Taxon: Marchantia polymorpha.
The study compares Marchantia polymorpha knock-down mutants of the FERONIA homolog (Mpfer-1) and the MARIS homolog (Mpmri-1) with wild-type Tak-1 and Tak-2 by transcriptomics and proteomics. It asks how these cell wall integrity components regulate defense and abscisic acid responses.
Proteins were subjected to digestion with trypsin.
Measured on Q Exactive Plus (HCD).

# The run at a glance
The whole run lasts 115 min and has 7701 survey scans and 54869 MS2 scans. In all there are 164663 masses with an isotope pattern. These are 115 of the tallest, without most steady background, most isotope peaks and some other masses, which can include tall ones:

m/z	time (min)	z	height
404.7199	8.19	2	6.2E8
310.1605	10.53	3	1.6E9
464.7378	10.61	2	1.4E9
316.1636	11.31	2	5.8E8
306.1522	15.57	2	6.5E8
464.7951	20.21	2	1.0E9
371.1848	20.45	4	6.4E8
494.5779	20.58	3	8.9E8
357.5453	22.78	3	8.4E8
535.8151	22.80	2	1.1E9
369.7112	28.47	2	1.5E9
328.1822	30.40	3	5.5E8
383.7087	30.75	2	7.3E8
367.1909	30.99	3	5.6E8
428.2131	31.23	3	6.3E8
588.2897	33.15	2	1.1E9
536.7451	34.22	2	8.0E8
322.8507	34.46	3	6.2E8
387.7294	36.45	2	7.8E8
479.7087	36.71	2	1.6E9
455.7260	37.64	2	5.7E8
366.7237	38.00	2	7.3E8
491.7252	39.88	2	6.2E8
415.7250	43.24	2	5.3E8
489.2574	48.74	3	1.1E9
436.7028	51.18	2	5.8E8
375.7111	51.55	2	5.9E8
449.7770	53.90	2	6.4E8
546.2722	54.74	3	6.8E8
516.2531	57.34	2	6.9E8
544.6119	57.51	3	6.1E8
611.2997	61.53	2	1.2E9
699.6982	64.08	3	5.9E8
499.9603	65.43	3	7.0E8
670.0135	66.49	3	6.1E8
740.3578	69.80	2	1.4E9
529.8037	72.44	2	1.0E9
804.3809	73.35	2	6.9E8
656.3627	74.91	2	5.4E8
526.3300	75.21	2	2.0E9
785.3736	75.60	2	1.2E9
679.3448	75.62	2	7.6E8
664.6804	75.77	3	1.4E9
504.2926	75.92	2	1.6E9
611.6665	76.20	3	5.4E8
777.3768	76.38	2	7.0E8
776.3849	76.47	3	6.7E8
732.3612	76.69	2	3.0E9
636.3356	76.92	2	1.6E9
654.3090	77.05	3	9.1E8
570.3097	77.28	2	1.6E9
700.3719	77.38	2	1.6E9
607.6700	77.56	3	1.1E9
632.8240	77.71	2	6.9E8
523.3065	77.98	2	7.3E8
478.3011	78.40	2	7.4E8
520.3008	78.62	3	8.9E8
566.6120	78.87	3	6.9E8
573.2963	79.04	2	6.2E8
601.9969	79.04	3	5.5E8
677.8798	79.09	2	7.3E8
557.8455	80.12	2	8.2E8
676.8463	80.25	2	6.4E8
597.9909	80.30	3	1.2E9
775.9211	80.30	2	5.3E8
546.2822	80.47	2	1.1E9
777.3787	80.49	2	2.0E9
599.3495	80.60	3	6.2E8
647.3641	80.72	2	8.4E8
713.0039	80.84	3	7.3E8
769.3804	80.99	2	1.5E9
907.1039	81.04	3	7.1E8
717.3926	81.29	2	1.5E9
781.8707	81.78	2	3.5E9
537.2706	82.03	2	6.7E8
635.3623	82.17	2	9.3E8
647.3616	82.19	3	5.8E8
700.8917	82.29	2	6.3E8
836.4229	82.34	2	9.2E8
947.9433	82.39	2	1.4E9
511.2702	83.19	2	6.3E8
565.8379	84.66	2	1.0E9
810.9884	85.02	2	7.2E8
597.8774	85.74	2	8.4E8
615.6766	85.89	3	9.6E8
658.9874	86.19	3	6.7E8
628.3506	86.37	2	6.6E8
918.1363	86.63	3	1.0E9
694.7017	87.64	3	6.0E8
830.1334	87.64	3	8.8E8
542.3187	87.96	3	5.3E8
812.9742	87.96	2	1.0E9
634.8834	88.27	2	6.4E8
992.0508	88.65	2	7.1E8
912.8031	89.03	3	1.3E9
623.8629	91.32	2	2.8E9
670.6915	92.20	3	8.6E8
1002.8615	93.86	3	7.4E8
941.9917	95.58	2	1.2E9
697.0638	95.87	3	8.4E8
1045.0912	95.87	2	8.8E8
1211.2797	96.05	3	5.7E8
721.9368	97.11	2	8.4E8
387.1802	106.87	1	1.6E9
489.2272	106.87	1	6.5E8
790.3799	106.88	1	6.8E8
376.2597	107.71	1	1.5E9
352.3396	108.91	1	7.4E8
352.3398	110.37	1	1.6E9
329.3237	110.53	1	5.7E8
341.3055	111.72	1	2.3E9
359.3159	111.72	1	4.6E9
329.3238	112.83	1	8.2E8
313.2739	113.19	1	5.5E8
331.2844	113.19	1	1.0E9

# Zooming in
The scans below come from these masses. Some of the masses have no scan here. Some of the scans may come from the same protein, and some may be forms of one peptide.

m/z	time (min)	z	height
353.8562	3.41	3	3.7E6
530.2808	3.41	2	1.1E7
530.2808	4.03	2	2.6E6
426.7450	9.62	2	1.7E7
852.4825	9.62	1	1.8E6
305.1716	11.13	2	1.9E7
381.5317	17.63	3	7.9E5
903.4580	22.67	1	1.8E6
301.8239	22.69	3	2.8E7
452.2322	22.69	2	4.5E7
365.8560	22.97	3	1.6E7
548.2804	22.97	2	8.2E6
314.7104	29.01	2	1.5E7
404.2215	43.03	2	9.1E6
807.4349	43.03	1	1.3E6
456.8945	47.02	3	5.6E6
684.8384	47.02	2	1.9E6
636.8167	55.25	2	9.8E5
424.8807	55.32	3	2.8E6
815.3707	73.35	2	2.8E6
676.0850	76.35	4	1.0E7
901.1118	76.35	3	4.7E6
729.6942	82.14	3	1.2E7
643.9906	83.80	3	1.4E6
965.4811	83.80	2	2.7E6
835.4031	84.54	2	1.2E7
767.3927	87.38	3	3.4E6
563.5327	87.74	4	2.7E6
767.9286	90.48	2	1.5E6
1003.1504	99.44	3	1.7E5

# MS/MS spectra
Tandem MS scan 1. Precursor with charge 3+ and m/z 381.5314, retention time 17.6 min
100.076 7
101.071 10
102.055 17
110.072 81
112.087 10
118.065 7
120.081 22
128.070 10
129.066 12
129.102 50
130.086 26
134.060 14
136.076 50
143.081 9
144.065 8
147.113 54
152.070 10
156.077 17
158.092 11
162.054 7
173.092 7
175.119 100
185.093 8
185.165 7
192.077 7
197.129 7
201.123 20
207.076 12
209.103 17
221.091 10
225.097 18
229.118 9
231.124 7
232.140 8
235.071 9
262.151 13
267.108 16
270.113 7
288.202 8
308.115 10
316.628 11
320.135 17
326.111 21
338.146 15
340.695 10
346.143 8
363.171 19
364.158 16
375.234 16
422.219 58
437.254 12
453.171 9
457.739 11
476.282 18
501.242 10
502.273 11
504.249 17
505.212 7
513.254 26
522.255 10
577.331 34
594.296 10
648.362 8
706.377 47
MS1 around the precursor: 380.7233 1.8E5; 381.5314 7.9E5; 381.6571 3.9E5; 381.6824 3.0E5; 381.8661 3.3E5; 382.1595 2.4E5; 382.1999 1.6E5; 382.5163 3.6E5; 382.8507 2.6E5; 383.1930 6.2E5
Sequence: VEAHETTLSR
Match probability: 0.99
Source protein: CBM20 domain-containing protein (Mp_7g15630, A0AAF6C015)
Ion assignments:
175.119,y1
110.072,immonium H
422.219,y7^2+
706.377,y6
577.331,y5
513.254,y9-H2O^2+
201.123,a2
476.282,y4
102.055,immonium E
320.135,internal EAH-H2O
375.234,y3
338.146,internal EAH
262.151,y2
158.092,y1-NH3
457.739,y8^2+
112.087,immonium R-NH3
522.255,y9^2+
229.118,b2

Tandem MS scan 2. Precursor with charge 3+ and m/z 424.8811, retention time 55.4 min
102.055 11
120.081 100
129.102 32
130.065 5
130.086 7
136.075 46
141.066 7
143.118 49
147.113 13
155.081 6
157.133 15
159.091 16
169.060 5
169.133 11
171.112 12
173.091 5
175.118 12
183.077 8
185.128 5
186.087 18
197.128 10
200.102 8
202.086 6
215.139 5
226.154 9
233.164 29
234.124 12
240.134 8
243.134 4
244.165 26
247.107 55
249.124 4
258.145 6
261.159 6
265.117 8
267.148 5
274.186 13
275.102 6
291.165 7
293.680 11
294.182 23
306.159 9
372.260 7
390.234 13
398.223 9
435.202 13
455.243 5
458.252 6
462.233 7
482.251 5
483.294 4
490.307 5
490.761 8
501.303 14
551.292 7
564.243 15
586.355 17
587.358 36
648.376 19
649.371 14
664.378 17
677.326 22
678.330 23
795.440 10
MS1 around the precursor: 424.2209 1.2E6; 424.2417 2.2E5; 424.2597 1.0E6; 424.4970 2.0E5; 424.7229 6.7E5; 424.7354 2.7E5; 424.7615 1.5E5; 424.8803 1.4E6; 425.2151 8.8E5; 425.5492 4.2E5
Sequence: EYANFFEKPK
Match probability: 0.99
Source protein: Methyltransferase (AXG93_1976s1570, A0A176VDS3)
Ion assignments:
120.081,immonium F
136.075,immonium Y
129.102,y1-H2O
244.165,y2
648.376,y5
501.303,y4
147.113,y1
102.055,a1
795.440,y6
398.223,y6^2+
226.154,y2-H2O
490.761,y8^2+
265.117,a2
130.086,y1-NH3
372.260,y3
275.102,b2-H2O
482.251,y8-NH3^2+
455.243,y7^2+
483.294,y4-H2O

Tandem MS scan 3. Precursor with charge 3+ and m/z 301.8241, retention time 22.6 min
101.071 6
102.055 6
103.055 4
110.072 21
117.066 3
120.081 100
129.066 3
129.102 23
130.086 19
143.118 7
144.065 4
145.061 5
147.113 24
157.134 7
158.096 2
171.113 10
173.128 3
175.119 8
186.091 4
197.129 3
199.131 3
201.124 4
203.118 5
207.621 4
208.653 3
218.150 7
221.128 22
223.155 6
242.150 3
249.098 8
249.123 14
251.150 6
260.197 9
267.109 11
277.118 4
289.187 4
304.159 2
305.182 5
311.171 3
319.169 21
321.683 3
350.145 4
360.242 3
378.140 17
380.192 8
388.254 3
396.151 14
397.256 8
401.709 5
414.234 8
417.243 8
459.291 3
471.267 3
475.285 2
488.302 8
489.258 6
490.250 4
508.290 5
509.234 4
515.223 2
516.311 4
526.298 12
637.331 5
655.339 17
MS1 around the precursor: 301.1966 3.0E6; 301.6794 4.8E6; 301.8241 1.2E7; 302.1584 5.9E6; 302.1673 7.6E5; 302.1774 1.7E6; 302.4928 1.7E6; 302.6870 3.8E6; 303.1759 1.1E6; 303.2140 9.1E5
Sequence: TFEEHIK
Match probability: 0.99
Source protein: Bet v I/Major latex protein domain-containing protein (AXG93_4776s1240, A0A176VSE8)
Ion assignments:
120.081,immonium F
147.113,y1
129.102,y1-H2O
221.128,a2
319.169,y5-H2O^2+
110.072,immonium H
130.086,y1-NH3
378.140,internal EEH-H2O
655.339,y5
249.123,b2
396.151,internal EEH
526.298,y4
267.109,internal EH
260.197,y2
397.256,y3
380.192,internal EHI
249.098,internal EH-H2O
251.150,internal HI
223.155,internal HI-CO
102.055,immonium E
508.290,y4-H2O
401.709,y6^2+
637.331,y5-H2O
509.234,internal EEHI
277.118,internal FE
199.131,y3^2+

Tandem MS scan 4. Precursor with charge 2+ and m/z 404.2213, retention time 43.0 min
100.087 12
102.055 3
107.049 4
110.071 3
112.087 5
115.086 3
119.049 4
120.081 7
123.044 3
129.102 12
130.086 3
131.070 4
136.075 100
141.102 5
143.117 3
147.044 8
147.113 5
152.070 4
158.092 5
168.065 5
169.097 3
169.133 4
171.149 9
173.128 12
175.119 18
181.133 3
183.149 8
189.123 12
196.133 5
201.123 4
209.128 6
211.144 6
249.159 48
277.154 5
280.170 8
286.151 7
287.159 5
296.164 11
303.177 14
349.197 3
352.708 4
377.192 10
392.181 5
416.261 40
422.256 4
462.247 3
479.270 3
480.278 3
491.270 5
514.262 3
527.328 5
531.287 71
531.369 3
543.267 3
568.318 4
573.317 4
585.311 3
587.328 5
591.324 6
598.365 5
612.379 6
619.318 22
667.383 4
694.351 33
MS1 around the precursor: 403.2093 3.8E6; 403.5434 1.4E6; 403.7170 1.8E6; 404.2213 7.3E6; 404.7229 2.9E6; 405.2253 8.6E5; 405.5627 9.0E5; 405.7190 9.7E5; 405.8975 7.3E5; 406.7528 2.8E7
Sequence: LYDLGAR
Match probability: 0.95
Source protein: GDSL esterase/lipase (MARPO_0012s0165, A0A2R6XJF0)
Ion assignments:
136.075,immonium Y
531.287,y5
249.159,a2
416.261,y4
694.351,y6
175.119,y1
303.177,y3
286.151,y3-NH3
392.181,b3
112.087,immonium R-NH3
277.154,b2
158.092,y1-NH3
514.262,y5-NH3

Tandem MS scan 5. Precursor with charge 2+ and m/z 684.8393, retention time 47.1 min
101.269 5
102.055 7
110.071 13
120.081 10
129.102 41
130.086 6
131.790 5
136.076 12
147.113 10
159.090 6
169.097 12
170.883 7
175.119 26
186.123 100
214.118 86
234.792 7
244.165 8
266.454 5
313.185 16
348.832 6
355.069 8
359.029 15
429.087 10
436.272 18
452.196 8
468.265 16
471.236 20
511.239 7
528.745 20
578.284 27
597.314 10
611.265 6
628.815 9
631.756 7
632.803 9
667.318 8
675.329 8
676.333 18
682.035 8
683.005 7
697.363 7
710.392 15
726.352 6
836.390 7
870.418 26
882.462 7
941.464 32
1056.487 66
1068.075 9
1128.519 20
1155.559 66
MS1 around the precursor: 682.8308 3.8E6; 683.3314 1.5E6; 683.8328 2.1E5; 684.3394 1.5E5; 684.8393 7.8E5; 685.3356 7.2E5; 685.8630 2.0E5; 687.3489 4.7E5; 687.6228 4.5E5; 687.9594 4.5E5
Sequence: NVVDAC(+57.02)IEHGVR
Match probability: 0.99
Source protein: Reticulon-like protein (AXG93_2727s1290, A0A176VCV6)
Ion assignments:
186.123,a2
214.118,b2
1155.559,y10
1056.487,y9
941.464,y8
578.284,y10^2+
175.119,y1
870.418,y7
471.236,y8^2+
528.745,y9^2+
676.333,p-NH3^2+
313.185,b3
468.265,y4
710.392,y6
110.071,immonium H
597.314,y5
102.055,immonium E

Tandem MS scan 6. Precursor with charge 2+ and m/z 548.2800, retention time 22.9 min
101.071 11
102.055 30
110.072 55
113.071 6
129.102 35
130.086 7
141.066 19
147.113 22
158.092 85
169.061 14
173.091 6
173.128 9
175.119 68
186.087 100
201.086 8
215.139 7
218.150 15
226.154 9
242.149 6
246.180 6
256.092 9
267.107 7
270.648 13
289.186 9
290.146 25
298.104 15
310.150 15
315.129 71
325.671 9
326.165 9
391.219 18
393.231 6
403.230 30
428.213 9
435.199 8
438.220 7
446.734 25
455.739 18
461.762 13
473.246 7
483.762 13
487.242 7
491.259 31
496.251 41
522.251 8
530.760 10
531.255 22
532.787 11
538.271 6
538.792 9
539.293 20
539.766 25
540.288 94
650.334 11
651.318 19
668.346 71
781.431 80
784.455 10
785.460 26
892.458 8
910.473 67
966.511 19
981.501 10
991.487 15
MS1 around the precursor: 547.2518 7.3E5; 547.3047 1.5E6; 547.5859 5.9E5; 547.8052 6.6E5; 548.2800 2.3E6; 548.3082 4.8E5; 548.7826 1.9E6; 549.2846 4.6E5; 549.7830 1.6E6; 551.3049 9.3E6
Sequence: NAELQHIDR
Match probability: 0.99
Source protein: Lysosomal Pro-X carboxypeptidase (AXG93_4698s1010, A0A176VJF0)
Ion assignments:
186.087,b2
540.288,y4
158.092,a2
781.431,y6
668.346,y5
315.129,b3
175.119,y1
910.473,y7
110.072,immonium H
491.259,y8^2+
102.055,immonium E
403.230,y3
290.146,y2
446.734,y7-H2O^2+
539.766,p-NH3^2+
651.318,y5-NH3
391.219,y6^2+
455.739,y7^2+
298.104,b3-NH3
169.061,b2-NH3
270.648,y4^2+
101.071,immonium Q
650.334,y5-H2O
981.501,y8
326.165,y5-NH3^2+
428.213,b4
325.671,y5-H2O^2+
201.086,internal AE
892.458,y7-H2O
242.149,internal LQ
173.091,internal AE-CO

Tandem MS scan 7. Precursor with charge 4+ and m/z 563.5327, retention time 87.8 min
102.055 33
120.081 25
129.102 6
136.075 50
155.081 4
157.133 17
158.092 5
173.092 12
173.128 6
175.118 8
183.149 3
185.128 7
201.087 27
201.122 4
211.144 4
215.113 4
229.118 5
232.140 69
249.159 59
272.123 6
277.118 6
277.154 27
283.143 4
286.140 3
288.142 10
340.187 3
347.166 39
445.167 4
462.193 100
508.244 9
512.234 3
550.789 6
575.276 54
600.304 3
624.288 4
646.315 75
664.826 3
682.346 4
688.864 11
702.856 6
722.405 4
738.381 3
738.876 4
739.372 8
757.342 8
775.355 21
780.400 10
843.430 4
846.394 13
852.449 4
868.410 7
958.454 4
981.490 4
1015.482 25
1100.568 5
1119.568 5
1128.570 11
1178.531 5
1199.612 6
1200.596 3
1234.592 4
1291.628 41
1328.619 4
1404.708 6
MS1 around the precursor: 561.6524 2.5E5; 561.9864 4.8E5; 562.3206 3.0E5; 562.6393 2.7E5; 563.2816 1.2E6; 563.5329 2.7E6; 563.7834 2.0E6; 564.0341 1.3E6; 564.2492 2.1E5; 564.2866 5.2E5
Sequence: unassigned

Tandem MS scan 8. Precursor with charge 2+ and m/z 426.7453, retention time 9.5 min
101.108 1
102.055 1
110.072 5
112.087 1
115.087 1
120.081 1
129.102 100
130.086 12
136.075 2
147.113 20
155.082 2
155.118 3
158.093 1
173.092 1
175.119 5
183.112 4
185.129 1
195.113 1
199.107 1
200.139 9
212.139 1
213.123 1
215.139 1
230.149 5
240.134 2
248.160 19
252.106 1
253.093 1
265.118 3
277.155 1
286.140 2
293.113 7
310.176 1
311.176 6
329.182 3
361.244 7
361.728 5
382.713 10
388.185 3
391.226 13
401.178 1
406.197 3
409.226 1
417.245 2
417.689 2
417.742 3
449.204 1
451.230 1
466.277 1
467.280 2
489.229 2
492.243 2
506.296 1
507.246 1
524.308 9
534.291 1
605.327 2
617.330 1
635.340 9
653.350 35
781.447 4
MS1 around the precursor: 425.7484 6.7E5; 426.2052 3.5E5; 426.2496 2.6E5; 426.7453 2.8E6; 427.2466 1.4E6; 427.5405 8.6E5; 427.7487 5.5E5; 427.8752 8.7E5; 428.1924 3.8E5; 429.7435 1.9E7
Sequence: AKEYLTK
Match probability: 0.99
Source protein: Bet v I/Major latex protein domain-containing protein (AXG93_4776s1240, A0A176VSE8)
Ion assignments:
129.102,y1-H2O
653.350,y5
147.113,y1
248.160,y2
391.226,y6^2+
130.086,y1-NH3
382.713,y6-NH3^2+
524.308,y4
200.139,b2
635.340,y5-H2O
361.244,y3
293.113,internal EY
230.149,y2-H2O
183.112,b2-NH3
781.447,y6
329.182,b3
388.185,internal EYL-H2O
417.742,p-H2O^2+
406.197,internal EYL
265.118,internal EY-CO
492.243,b4
136.075,immonium Y
605.327,b5
507.246,internal EYLT
102.055,immonium E
534.291,internal KEYL
101.108,immonium K
277.155,internal YL
506.296,y4-H2O
215.139,internal LT

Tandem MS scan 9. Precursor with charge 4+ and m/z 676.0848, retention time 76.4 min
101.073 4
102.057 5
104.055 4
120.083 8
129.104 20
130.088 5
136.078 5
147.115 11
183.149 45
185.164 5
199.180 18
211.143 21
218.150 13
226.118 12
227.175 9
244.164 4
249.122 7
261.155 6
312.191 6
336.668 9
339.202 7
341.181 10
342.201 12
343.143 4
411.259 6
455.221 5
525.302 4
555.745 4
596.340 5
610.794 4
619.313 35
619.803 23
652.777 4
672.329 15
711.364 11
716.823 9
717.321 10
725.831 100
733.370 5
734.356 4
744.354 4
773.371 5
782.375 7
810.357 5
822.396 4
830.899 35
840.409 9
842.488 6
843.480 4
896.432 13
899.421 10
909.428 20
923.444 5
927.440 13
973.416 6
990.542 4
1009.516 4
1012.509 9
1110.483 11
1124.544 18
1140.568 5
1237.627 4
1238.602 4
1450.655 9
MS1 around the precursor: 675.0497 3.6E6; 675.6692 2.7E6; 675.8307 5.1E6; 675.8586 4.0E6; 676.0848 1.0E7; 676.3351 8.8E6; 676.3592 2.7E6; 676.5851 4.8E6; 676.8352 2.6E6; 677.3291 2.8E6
Sequence: TPIVNADESLPIPDKHNDFYSEAK as its M+1 isotope
Match probability: 0.99
Source protein: Reticulon-like protein (AXG93_2727s1290, A0A176VCV6)
Ion assignments:
725.831,y12^2+
183.149,internal PI-CO
830.899,y14^2+
211.143,internal PI
909.428,b9-H2O
927.440,b9
218.150,y2
1110.483,y9
711.364,b7
147.115,y1
341.181,internal PDK
717.321,y12-NH3^2+
716.823,y12-H2O^2+
1450.655,y12
840.409,b8
120.083,immonium F
782.375,y13^2+
411.259,b4
312.191,b3
973.416,y8
596.340,b6
136.078,immonium Y
130.088,y1-NH3
773.371,y13-H2O^2+
525.302,b5
744.354,y6
610.794,y10-H2O^2+
555.745,y9^2+
822.396,b8-H2O

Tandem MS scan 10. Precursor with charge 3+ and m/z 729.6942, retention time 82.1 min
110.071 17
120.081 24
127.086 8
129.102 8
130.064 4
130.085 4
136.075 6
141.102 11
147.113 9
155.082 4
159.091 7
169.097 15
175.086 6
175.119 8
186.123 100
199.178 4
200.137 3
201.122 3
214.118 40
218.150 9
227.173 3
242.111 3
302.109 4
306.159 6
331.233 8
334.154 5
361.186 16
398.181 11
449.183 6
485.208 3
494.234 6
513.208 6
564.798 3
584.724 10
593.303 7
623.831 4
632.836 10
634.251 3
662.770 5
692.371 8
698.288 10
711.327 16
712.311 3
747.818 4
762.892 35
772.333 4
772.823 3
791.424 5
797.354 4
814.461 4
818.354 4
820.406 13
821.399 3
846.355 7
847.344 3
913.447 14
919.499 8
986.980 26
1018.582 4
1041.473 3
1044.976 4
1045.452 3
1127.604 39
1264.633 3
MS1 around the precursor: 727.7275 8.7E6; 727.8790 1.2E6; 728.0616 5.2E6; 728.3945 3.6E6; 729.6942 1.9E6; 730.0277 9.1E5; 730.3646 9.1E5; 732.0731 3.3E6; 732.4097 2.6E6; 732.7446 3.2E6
Sequence: NVFWDPYHPTDAANQVLAK as its M+1 isotope
Match probability: 0.99
Source protein: GDSL esterase/lipase (MARPO_0012s0165, A0A2R6XJF0)
Ion assignments:
186.123,a2
214.118,b2
1127.604,y11
762.892,y14^2+
986.980,y17^2+
120.081,immonium F
110.071,immonium H
361.186,b3
913.447,y16^2+
820.406,y15^2+
398.181,internal PYH
632.836,y12^2+
218.150,y2
147.113,y1
129.102,y1-H2O
331.233,y3
159.091,immonium W
306.159,internal FW-CO
449.183,internal FWD
513.208,internal DPYH
136.075,immonium Y
334.154,internal FW
623.831,y12-H2O^2+
130.085,y1-NH3
201.122,y2-NH3
200.137,y2-H2O

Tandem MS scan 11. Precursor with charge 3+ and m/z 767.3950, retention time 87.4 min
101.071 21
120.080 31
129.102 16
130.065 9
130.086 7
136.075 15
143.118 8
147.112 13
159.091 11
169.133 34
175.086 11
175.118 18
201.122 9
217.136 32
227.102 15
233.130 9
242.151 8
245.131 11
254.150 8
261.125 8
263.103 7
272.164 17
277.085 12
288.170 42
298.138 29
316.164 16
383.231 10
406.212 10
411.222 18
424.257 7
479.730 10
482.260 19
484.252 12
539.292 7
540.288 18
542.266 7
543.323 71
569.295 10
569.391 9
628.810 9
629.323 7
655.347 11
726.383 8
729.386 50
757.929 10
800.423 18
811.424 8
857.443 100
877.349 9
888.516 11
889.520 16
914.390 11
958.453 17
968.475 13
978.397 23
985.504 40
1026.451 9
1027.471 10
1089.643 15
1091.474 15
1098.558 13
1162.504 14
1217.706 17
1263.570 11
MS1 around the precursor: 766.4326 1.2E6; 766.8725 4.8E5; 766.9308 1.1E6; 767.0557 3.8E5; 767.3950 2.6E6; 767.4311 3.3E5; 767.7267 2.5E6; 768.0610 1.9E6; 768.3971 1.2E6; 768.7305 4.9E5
Sequence: LMPEAIASIEM(+15.99)IQGAGEPGTIR
Match probability: 0.90
Source protein: Bet v I/Major latex protein domain-containing protein (AXG93_4776s1240, A0A176VSE8)
Ion assignments:
857.443,y9
543.323,y5
729.386,y7
985.504,y10
217.136,a2
298.138,internal PEA
101.071,immonium Q
482.260,internal PEAIA
175.118,y1
411.222,internal PEAI
800.423,y8
272.164,y5^2+
968.475,y10-NH3
484.252,y10-H2O^2+
245.131,b2
655.347,b6
569.295,internal PEAIAS
726.383,b7
542.266,b5

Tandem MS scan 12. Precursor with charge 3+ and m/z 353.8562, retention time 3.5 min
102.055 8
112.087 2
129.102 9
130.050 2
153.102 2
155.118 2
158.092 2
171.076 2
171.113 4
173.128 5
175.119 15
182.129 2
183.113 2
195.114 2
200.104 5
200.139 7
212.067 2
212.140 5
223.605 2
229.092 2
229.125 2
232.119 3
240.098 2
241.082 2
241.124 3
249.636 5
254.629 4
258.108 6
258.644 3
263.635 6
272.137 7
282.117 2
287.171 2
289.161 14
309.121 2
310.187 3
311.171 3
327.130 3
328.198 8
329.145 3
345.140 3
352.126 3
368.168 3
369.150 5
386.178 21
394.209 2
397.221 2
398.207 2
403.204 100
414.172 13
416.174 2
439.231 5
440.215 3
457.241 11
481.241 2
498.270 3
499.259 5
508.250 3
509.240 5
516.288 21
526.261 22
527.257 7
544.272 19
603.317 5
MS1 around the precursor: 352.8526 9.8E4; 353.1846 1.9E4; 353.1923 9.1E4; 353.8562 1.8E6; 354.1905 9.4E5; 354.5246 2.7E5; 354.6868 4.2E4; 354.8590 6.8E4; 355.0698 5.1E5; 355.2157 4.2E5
Sequence: KAQESINNR
Match probability: 0.99
Source protein: Ribosomal protein eL8/eL30/eS12/Gadd45 domain-containing protein (AXG93_2528s2050, A0A176WNZ1)
Ion assignments:
403.204,y3
526.261,b5-H2O
516.288,y4
386.178,y3-NH3
544.272,b5
175.119,y1
289.161,y2
457.241,b4
102.055,immonium E
328.198,b3
272.137,y2-NH3
200.139,b2
258.108,internal QE
263.635,b5-H2O^2+
439.231,b4-H2O
603.317,y5
499.259,y4-NH3
200.104,internal AQ
440.215,b4-NH3
310.187,b3-H2O
311.171,b3-NH3
345.140,internal QES
327.130,internal QES-H2O
329.145,internal AQE
182.129,b2-H2O
240.098,internal QE-H2O
158.092,y1-NH3
183.113,b2-NH3
112.087,immonium R-NH3
229.092,internal NN
416.174,internal AQES
229.125,b4^2+

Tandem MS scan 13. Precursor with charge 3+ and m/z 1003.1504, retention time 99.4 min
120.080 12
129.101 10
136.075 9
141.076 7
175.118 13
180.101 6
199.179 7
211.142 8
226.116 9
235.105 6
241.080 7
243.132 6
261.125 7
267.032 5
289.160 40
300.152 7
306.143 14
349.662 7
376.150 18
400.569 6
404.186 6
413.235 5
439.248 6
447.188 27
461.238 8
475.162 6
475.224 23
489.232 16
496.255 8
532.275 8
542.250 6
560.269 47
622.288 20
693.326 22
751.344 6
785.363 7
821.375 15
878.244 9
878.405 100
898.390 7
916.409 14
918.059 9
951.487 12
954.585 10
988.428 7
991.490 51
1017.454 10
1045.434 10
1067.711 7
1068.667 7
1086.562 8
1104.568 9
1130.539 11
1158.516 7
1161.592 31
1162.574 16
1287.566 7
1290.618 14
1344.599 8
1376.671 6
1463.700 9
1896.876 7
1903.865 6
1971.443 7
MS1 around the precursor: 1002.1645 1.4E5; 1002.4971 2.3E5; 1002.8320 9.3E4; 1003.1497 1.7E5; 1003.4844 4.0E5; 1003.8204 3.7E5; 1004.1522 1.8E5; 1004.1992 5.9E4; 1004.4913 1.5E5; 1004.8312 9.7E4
Sequence: IM(+15.99)DLAPQMTLSEEELEGILGQAFADNR
Match probability: 0.99
Source protein: Reticulon-like protein (AXG93_2727s1290, A0A176VCV6)
Ion assignments:
878.405,y8
991.490,y9
560.269,b5
289.160,y2
1161.592,y11
447.188,internal M(+15.99)DLA
475.224,y4
693.326,y6
622.288,y5
376.150,b3
489.232,b4
821.375,y7
916.409,b8
1290.618,y12
175.118,y1
120.080,immonium F
1130.539,b10
1017.454,b9
226.116,internal PQ
1104.568,y10
532.275,a5
461.238,a4
496.255,y9^2+
1086.562,y10-H2O
261.125,b2
300.152,internal DLA
1903.865,b17
475.162,internal SEEE
404.186,y3
243.132,internal EL
413.235,internal LEGI

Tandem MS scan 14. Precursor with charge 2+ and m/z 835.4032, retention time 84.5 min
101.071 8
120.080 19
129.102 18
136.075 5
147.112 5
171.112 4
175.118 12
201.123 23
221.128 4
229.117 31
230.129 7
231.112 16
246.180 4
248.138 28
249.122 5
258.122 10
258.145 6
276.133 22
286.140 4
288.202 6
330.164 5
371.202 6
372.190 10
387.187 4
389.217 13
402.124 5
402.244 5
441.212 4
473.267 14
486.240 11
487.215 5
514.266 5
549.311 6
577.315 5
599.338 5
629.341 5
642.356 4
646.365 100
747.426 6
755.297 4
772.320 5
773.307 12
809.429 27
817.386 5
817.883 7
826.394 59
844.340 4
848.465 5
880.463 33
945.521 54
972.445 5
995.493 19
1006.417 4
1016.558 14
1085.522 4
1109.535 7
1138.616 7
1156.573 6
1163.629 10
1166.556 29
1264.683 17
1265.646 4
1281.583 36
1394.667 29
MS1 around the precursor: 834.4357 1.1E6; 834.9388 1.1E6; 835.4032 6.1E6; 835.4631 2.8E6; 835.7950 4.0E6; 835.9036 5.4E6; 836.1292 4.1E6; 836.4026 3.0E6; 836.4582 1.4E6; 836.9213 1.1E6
Sequence: QFLDGNDAYPFNIR
Match probability: 0.99
Source protein: GDSL esterase/lipase (MARPO_0012s0165, A0A2R6XJF0)
Ion assignments:
646.365,y5
826.394,p-H2O^2+
1281.583,y11
880.463,y7
1394.667,y12
1166.556,y10
248.138,a2
809.429,y6
276.133,b2
120.080,immonium F
995.493,y8
389.217,b3
175.118,y1
773.307,b7-NH3
372.190,b3-NH3
258.122,b2-H2O
101.071,a1
1109.535,y9
549.311,y4
288.202,y2
136.075,immonium Y
629.341,y5-NH3
402.124,internal DGND
402.244,y3
487.215,b4-NH3
772.320,b7-H2O
844.340,b8-NH3
286.140,internal LDG
1006.417,b9-H2O
Further peaks fit a co-eluting peptide: VETGVIKPGM(+15.99)LVTFAPTGLTTEVK [z=3] - y1 147.112, b2 229.117, y2 246.180, b3 330.164, b4 387.187, y5 577.315, b6 599.338, y7 747.426, y8 848.465, y9 945.521, y10 1016.558, y11 1163.629

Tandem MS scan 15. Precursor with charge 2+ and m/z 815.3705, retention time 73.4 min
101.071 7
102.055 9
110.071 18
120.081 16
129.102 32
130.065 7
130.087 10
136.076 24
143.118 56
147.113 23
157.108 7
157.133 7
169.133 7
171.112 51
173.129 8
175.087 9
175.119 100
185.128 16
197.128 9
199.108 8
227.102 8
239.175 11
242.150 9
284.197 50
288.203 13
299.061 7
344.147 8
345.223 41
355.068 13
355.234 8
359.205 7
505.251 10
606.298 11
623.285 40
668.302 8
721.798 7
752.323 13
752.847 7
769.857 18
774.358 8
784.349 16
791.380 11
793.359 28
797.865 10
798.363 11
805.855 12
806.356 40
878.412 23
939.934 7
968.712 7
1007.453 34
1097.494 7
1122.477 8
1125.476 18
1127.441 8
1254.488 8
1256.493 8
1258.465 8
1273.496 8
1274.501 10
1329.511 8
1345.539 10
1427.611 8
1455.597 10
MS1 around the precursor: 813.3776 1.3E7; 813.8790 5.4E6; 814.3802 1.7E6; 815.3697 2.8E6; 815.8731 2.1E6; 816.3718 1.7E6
Sequence: no reliable match

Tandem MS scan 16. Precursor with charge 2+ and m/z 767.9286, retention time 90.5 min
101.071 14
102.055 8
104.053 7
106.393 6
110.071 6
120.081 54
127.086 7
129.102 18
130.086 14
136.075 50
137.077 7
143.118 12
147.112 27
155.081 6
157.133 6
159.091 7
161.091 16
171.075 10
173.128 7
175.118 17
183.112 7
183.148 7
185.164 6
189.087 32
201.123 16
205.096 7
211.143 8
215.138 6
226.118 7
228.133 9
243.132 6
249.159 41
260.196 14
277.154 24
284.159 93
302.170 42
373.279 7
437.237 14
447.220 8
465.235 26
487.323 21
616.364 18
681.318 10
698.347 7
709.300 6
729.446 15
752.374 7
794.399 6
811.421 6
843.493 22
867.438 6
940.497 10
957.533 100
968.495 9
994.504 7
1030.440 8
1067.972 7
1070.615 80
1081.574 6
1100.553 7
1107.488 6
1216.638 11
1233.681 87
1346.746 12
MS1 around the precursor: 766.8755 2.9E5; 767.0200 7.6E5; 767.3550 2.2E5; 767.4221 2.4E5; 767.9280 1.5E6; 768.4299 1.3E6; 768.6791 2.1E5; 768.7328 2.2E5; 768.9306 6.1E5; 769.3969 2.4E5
Sequence: TSIYINNLENLLK
Match probability: 0.99
Source protein: Putative protein TIC 214 N-terminal part (TIC214, P12221)
Ion assignments:
957.533,y8
284.159,b3-H2O
1233.681,y10
1070.615,y9
136.075,immonium Y
302.170,b3
249.159,internal IY-CO
189.087,b2
147.112,y1
465.235,b4
277.154,internal IY
843.493,y7
487.323,y4
129.102,y1-H2O
616.364,y5
201.123,internal SI
161.091,a2
729.446,y6
260.196,y2
437.237,a4
130.086,y1-NH3
940.497,y8-NH3
171.075,b2-H2O
228.133,internal IN
102.055,immonium E
447.220,b4-H2O
173.128,internal SI-CO
373.279,y3
183.112,internal SI-H2O
137.077,immonium Y isotope
215.138,internal LE-CO
243.132,internal LE

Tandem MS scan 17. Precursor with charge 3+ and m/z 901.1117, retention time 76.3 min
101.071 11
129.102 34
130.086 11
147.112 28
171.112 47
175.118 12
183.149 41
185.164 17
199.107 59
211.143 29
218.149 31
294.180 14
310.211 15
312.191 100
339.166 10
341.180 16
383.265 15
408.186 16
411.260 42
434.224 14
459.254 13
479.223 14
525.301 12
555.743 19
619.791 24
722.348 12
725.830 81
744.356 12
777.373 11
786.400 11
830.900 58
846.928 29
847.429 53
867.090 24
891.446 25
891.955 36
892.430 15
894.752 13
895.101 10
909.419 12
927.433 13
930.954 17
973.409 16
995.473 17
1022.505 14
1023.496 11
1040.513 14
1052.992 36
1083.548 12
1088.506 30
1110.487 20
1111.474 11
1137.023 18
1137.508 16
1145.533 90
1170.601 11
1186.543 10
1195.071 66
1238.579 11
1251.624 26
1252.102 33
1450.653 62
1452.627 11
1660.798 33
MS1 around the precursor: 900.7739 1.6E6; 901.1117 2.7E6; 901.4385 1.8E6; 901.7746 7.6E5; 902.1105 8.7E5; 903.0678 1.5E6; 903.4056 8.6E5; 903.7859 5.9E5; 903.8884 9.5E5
Sequence: TPIVNADESLPIPDKHNDFYSEAK as its M+1 isotope
Match probability: 0.99
Source protein: Reticulon-like protein (AXG93_2727s1290, A0A176VCV6)
Ion assignments:
312.191,b3
1145.533,y20^2+
725.830,y12^2+
1195.071,y21^2+
1450.653,y12
199.107,b2
830.900,y14^2+
171.112,a2
411.260,b4
183.149,internal PI-CO
1052.992,y18^2+
129.102,y1-H2O
1660.798,y14
218.149,y2
1088.506,y19^2+
211.143,internal PI
147.112,y1
619.791,y10^2+
867.090,y23^3+
1110.487,y9
555.743,y9^2+
1137.023,y20-NH3^2+
995.473,y17^2+
930.954,y16^2+
341.180,internal PDK
383.265,a4
310.211,internal PIV
294.180,b3-H2O
434.224,y4
1040.513,b10
1022.505,b10-H2O
927.433,b9
744.356,y6
525.301,b5
909.419,b9-H2O
1238.579,y10
1023.496,b10-NH3
130.086,y1-NH3
1186.543,y21-NH3^2+
895.101,p-NH3^3+

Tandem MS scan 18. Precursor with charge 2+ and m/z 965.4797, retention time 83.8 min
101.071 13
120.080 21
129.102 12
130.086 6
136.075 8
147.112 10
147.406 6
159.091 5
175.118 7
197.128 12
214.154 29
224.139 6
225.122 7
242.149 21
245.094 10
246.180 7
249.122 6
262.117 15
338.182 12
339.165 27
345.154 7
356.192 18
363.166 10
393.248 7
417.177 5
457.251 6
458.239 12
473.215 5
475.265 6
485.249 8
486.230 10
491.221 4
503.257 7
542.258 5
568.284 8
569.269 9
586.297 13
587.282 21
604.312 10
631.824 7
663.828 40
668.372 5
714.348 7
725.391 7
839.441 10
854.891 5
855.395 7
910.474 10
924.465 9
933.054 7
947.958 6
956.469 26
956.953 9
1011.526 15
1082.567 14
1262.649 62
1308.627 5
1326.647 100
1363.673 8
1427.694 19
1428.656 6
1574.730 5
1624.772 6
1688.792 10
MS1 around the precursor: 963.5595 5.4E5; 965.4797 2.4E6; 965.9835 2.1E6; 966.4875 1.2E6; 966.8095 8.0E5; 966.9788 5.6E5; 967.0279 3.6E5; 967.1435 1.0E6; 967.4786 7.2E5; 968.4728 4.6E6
Sequence: QINFTPM(+15.99)ATANGGFAFVK
Match probability: 0.99
Source protein: Bet v I/Major latex protein domain-containing protein (AXG93_4776s1240, A0A176VSE8)
Ion assignments:
1326.647,y13
1262.649,y13-CH4SO
663.828,y13^2+
214.154,a2
339.165,b3-NH3
956.469,p-H2O^2+
242.149,b2
587.282,b5-NH3
120.080,immonium F
1427.694,y14
356.192,b3
1011.526,y10
262.117,internal NF
1082.567,y11
586.297,b5-H2O
101.071,a1
129.102,y1-H2O
338.182,b3-H2O
604.312,b5
910.474,y9
839.441,y8
486.230,b4-NH3
1688.792,y16
245.094,internal PM(+15.99)
147.112,y1
363.166,internal NFT
956.953,p-NH3^2+
485.249,b4-H2O
225.122,b2-NH3
393.248,y3
503.257,b4
631.824,y13-CH4SO^2+
714.348,y14^2+
725.391,y7
345.154,internal NFT-H2O
246.180,y2
224.139,b2-H2O
475.265,a4
130.086,y1-NH3
249.122,internal FT
668.372,y6
417.177,internal TPM(+15.99)A
1308.627,y13-H2O

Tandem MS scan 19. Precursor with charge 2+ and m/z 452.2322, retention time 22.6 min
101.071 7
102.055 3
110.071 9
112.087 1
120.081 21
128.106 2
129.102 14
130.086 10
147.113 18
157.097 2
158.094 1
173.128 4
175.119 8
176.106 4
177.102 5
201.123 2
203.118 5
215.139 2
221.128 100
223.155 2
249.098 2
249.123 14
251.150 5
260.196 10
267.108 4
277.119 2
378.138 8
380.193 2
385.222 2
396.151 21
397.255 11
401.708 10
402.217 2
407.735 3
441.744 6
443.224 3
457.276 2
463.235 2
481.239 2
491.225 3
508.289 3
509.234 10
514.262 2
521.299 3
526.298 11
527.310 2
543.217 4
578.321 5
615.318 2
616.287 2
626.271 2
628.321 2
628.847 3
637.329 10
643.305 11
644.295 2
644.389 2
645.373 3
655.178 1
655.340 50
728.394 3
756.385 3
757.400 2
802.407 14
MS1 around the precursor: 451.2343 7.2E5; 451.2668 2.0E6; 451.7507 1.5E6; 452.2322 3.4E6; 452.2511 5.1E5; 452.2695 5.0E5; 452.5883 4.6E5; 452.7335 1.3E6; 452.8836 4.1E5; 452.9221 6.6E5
Same neutral mass as scan 3, in a different charge state and at about the same time. Shared peaks include scan 3's b2, y1, y2, y3, y4, y5 and y6^2+.
Sequence: TFEEHIK
Match probability: 0.99
Source protein: Bet v I/Major latex protein domain-containing protein (AXG93_4776s1240, A0A176VSE8)
Ion assignments:
221.128,a2
655.340,y5
396.151,internal EEH
120.081,immonium F
147.113,y1
802.407,y6
129.102,y1-H2O
249.123,b2
397.255,y3
526.298,y4
637.329,y5-H2O
401.708,y6^2+
509.234,internal EEHI
130.086,y1-NH3
260.196,y2
110.071,immonium H
378.138,internal EEH-H2O
251.150,internal HI
267.108,internal EH
543.217,internal FEEH
102.055,immonium E
443.224,p-H2O^2+
508.289,y4-H2O
223.155,internal HI-CO
380.193,internal EHI
277.119,internal FE
249.098,internal EH-H2O

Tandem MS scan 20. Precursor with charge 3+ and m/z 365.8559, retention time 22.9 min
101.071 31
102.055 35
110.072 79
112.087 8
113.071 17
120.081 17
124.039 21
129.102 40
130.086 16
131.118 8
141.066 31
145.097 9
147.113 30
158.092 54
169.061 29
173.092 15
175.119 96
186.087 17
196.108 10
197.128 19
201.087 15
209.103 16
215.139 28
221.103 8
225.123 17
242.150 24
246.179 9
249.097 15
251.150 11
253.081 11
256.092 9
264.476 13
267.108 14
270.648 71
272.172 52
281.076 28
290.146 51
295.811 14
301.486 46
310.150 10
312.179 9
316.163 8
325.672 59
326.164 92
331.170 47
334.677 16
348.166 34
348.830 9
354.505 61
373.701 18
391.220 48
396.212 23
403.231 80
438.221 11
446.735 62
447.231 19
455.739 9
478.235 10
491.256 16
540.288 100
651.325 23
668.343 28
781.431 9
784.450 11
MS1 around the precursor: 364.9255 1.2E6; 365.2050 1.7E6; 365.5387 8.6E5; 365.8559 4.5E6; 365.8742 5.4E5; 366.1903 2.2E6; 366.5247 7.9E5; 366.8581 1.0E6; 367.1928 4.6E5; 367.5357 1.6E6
The same neutral mass as scan 6, in a different charge state and at about the same time. Shared peaks include that scan's y3, y4, y4^2+, y5, y6, y6^2+, y7^2+ and y8^2+.
Sequence: NAELQHIDR
Match probability: 0.99
Source protein: Lysosomal Pro-X carboxypeptidase (AXG93_4698s1010, A0A176VJF0)
Ion assignments:
540.288,y4
175.119,y1
326.164,y5-NH3^2+
403.231,y3
110.072,immonium H
270.648,y4^2+
446.735,y7-H2O^2+
325.672,y5-H2O^2+
158.092,a2
290.146,y2
391.220,y6^2+
102.055,immonium E
101.071,immonium Q
169.061,b2-NH3
668.343,y5
242.150,internal LQ
651.325,y5-NH3
447.231,y7-NH3^2+
186.087,b2
334.677,y5^2+
491.256,y8^2+
201.087,internal AE
173.092,internal AE-CO
251.150,internal HI
455.739,y7^2+
781.431,y6
112.087,immonium R-NH3

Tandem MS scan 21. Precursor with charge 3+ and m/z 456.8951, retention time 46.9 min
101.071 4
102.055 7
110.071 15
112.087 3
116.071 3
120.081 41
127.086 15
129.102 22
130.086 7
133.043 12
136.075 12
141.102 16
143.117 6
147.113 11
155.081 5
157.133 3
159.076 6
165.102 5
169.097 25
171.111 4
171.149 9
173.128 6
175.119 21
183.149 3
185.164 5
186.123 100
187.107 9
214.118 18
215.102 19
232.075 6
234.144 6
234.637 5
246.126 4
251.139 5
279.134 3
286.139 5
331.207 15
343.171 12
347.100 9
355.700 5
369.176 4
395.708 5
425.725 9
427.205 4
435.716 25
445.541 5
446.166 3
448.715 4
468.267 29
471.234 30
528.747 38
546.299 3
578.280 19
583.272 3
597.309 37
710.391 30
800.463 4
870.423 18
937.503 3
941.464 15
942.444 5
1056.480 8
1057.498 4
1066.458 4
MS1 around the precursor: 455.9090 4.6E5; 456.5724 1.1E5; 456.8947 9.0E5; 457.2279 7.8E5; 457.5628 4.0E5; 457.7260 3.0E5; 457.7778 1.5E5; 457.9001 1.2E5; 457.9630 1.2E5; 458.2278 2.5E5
Same neutral mass as scan 5, in a different charge state and at about the same time. Shared peaks include that scan's y5, y6, y7, y8, y8^2+, y9, y9^2+ and y10^2+.
Sequence: NVVDAC(+57.02)IEHGVR
Match probability: 0.99
Source protein: Reticulon-like protein (AXG93_2727s1290, A0A176VCV6)
Ion assignments:
186.123,a2
528.747,y9^2+
597.309,y5
471.234,y8^2+
710.391,y6
468.267,y4
435.716,y7^2+
175.119,y1
578.280,y10^2+
215.102,internal VD
214.118,b2
870.423,y7
331.207,y3
110.071,immonium H
941.464,y8
133.043,immonium C(cam)
347.100,internal DAC(+57.02)
187.107,internal VD-CO
1056.480,y9
102.055,immonium E
232.075,internal AC(+57.02)
286.139,internal VDA
355.700,y6^2+
234.637,y4^2+
427.205,y7-NH3^2+
446.166,internal VDAC(+57.02)
112.087,immonium R-NH3

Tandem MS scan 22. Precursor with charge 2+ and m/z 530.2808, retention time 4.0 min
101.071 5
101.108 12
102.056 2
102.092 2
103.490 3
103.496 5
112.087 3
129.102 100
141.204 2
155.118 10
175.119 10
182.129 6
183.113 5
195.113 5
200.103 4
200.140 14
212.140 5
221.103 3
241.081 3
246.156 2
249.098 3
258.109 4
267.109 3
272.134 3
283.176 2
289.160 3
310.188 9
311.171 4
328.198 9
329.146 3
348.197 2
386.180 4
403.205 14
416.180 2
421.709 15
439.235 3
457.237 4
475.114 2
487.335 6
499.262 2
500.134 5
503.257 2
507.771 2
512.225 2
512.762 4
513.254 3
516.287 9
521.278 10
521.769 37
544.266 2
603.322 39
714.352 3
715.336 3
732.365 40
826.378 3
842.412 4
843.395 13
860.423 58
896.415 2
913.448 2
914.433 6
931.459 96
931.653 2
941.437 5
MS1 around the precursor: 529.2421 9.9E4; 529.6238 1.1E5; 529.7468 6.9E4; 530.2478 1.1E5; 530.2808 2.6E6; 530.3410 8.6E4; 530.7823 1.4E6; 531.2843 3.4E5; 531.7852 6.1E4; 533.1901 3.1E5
Same neutral mass as scan 12, in a different charge state. Recurring here: scan 12's b2, b3, b4, y1, y2, y3, y4 and y5.
Sequence: KAQESINNR
Match probability: 0.99
Source protein: Ribosomal protein eL8/eL30/eS12/Gadd45 domain-containing protein (AXG93_2528s2050, A0A176WNZ1)
Ion assignments:
931.459,y8
860.423,y7
732.365,y6
603.322,y5
521.769,p-NH3^2+
421.709,y7-H2O^2+
200.140,b2
403.205,y3
843.395,y7-NH3
101.108,a1
521.278,p-H2O^2+
175.119,y1
516.287,y4
310.188,b3-H2O
328.198,b3
914.433,y8-NH3
182.129,b2-H2O
101.071,immonium Q
183.113,b2-NH3
842.412,y7-H2O
386.180,y3-NH3
258.109,internal QE
200.103,internal AQ
311.171,b3-NH3
457.237,b4
289.160,y2
715.336,y6-NH3
329.146,internal AQE
439.235,b4-H2O
714.352,y6-H2O
112.087,immonium R-NH3
272.134,y2-NH3
913.448,y8-H2O
102.056,immonium E
499.262,y4-NH3
416.180,internal AQES

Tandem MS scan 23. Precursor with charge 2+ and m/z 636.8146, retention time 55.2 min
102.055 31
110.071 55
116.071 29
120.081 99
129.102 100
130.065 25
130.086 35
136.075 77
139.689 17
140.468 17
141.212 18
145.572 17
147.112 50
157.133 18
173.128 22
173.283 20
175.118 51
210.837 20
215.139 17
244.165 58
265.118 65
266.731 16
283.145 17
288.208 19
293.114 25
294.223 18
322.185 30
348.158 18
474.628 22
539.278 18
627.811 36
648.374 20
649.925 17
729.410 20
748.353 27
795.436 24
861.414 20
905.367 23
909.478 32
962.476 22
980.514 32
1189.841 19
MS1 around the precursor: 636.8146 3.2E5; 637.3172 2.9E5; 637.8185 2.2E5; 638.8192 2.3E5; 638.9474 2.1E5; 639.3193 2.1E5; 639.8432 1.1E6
Same neutral mass as scan 2, in a different charge state and at about the same time. The peaks in common include that scan's y1, y2, y5 and y6.
Sequence: EYANFFEKPK
Match probability: 0.99
Source protein: Methyltransferase (AXG93_1976s1570, A0A176VDS3)
Ion assignments:
129.102,y1-H2O
120.081,immonium F
136.075,immonium Y
265.118,a2
244.165,y2
147.112,y1
627.811,p-H2O^2+
130.086,y1-NH3
980.514,y8
909.478,y7
102.055,a1
293.114,b2
795.436,y6
648.374,y5

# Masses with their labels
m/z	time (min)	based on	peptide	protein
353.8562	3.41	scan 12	KAQESINNR	Ribosomal protein eL8/eL30/eS12/Gadd45 domain-containing protein (A0A176WNZ1)
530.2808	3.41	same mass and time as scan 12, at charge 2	KAQESINNR	Ribosomal protein eL8/eL30/eS12/Gadd45 domain-containing protein (A0A176WNZ1)
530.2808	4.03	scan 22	KAQESINNR	Ribosomal protein eL8/eL30/eS12/Gadd45 domain-containing protein (A0A176WNZ1)
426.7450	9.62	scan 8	AKEYLTK	Bet v I/Major latex protein domain-containing protein (A0A176VSE8)
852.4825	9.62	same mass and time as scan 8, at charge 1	AKEYLTK	Bet v I/Major latex protein domain-containing protein (A0A176VSE8)
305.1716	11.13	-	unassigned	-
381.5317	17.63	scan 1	VEAHETTLSR	CBM20 domain-containing protein (A0AAF6C015)
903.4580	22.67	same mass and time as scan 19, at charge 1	TFEEHIK	Bet v I/Major latex protein domain-containing protein (A0A176VSE8)
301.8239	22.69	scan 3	TFEEHIK	Bet v I/Major latex protein domain-containing protein (A0A176VSE8)
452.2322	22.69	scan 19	TFEEHIK	Bet v I/Major latex protein domain-containing protein (A0A176VSE8)
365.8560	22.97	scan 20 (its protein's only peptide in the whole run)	NAELQHIDR	Lysosomal Pro-X carboxypeptidase (A0A176VJF0) (rests on one peptide)
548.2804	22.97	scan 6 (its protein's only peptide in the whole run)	NAELQHIDR	Lysosomal Pro-X carboxypeptidase (A0A176VJF0) (rests on one peptide)
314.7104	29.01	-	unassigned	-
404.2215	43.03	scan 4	LYDLGAR	GDSL esterase/lipase (A0A2R6XJF0)
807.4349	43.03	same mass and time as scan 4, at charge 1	LYDLGAR	GDSL esterase/lipase (A0A2R6XJF0)
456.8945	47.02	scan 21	NVVDAC(+57.02)IEHGVR	Reticulon-like protein (A0A176VCV6)
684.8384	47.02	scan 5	NVVDAC(+57.02)IEHGVR	Reticulon-like protein (A0A176VCV6)
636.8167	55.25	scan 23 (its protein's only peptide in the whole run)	EYANFFEKPK	Methyltransferase (A0A176VDS3) (rests on one peptide)
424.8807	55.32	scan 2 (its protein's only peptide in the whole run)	EYANFFEKPK	Methyltransferase (A0A176VDS3) (rests on one peptide)
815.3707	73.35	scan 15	unassigned	-
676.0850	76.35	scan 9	TPIVNADESLPIPDKHNDFYSEAK as its M+1 isotope	Reticulon-like protein (A0A176VCV6)
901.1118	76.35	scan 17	TPIVNADESLPIPDKHNDFYSEAK as its M+1 isotope	Reticulon-like protein (A0A176VCV6)
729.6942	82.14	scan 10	NVFWDPYHPTDAANQVLAK as its M+1 isotope	GDSL esterase/lipase (A0A2R6XJF0)
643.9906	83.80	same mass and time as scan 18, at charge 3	QINFTPM(+15.99)ATANGGFAFVK	Bet v I/Major latex protein domain-containing protein (A0A176VSE8)
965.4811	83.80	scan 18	QINFTPM(+15.99)ATANGGFAFVK	Bet v I/Major latex protein domain-containing protein (A0A176VSE8)
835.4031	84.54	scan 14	QFLDGNDAYPFNIR	GDSL esterase/lipase (A0A2R6XJF0)
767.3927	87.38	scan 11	LMPEAIASIEM(+15.99)IQGAGEPGTIR	Bet v I/Major latex protein domain-containing protein (A0A176VSE8)
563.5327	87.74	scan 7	unassigned	-
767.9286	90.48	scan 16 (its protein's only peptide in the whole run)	TSIYINNLENLLK	TIC214 (rests on one peptide)
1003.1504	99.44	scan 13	IM(+15.99)DLAPQMTLSEEELEGILGQAFADNR	Reticulon-like protein (A0A176VCV6)

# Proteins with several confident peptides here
- Scans 3, 8, 11, 18 and 19: 4 peptides of Bet v I/Major latex protein domain-containing protein (AXG93_4776s1240, A0A176VSE8). These scans cover residues 15-54, 122-128 and 132-138 of its 141 residues.
- Scans 4, 10 and 14: 3 peptides of GDSL esterase/lipase (MARPO_0012s0165, A0A2R6XJF0). These scans cover residues 218-224 and 335-367 of its 374 residues.
- Scans 5, 9, 13, 17 and 21: 3 peptides of Reticulon-like protein (AXG93_2727s1290, A0A176VCV6). These scans cover residues 35-61, 111-122 and 138-161 of its 569 residues.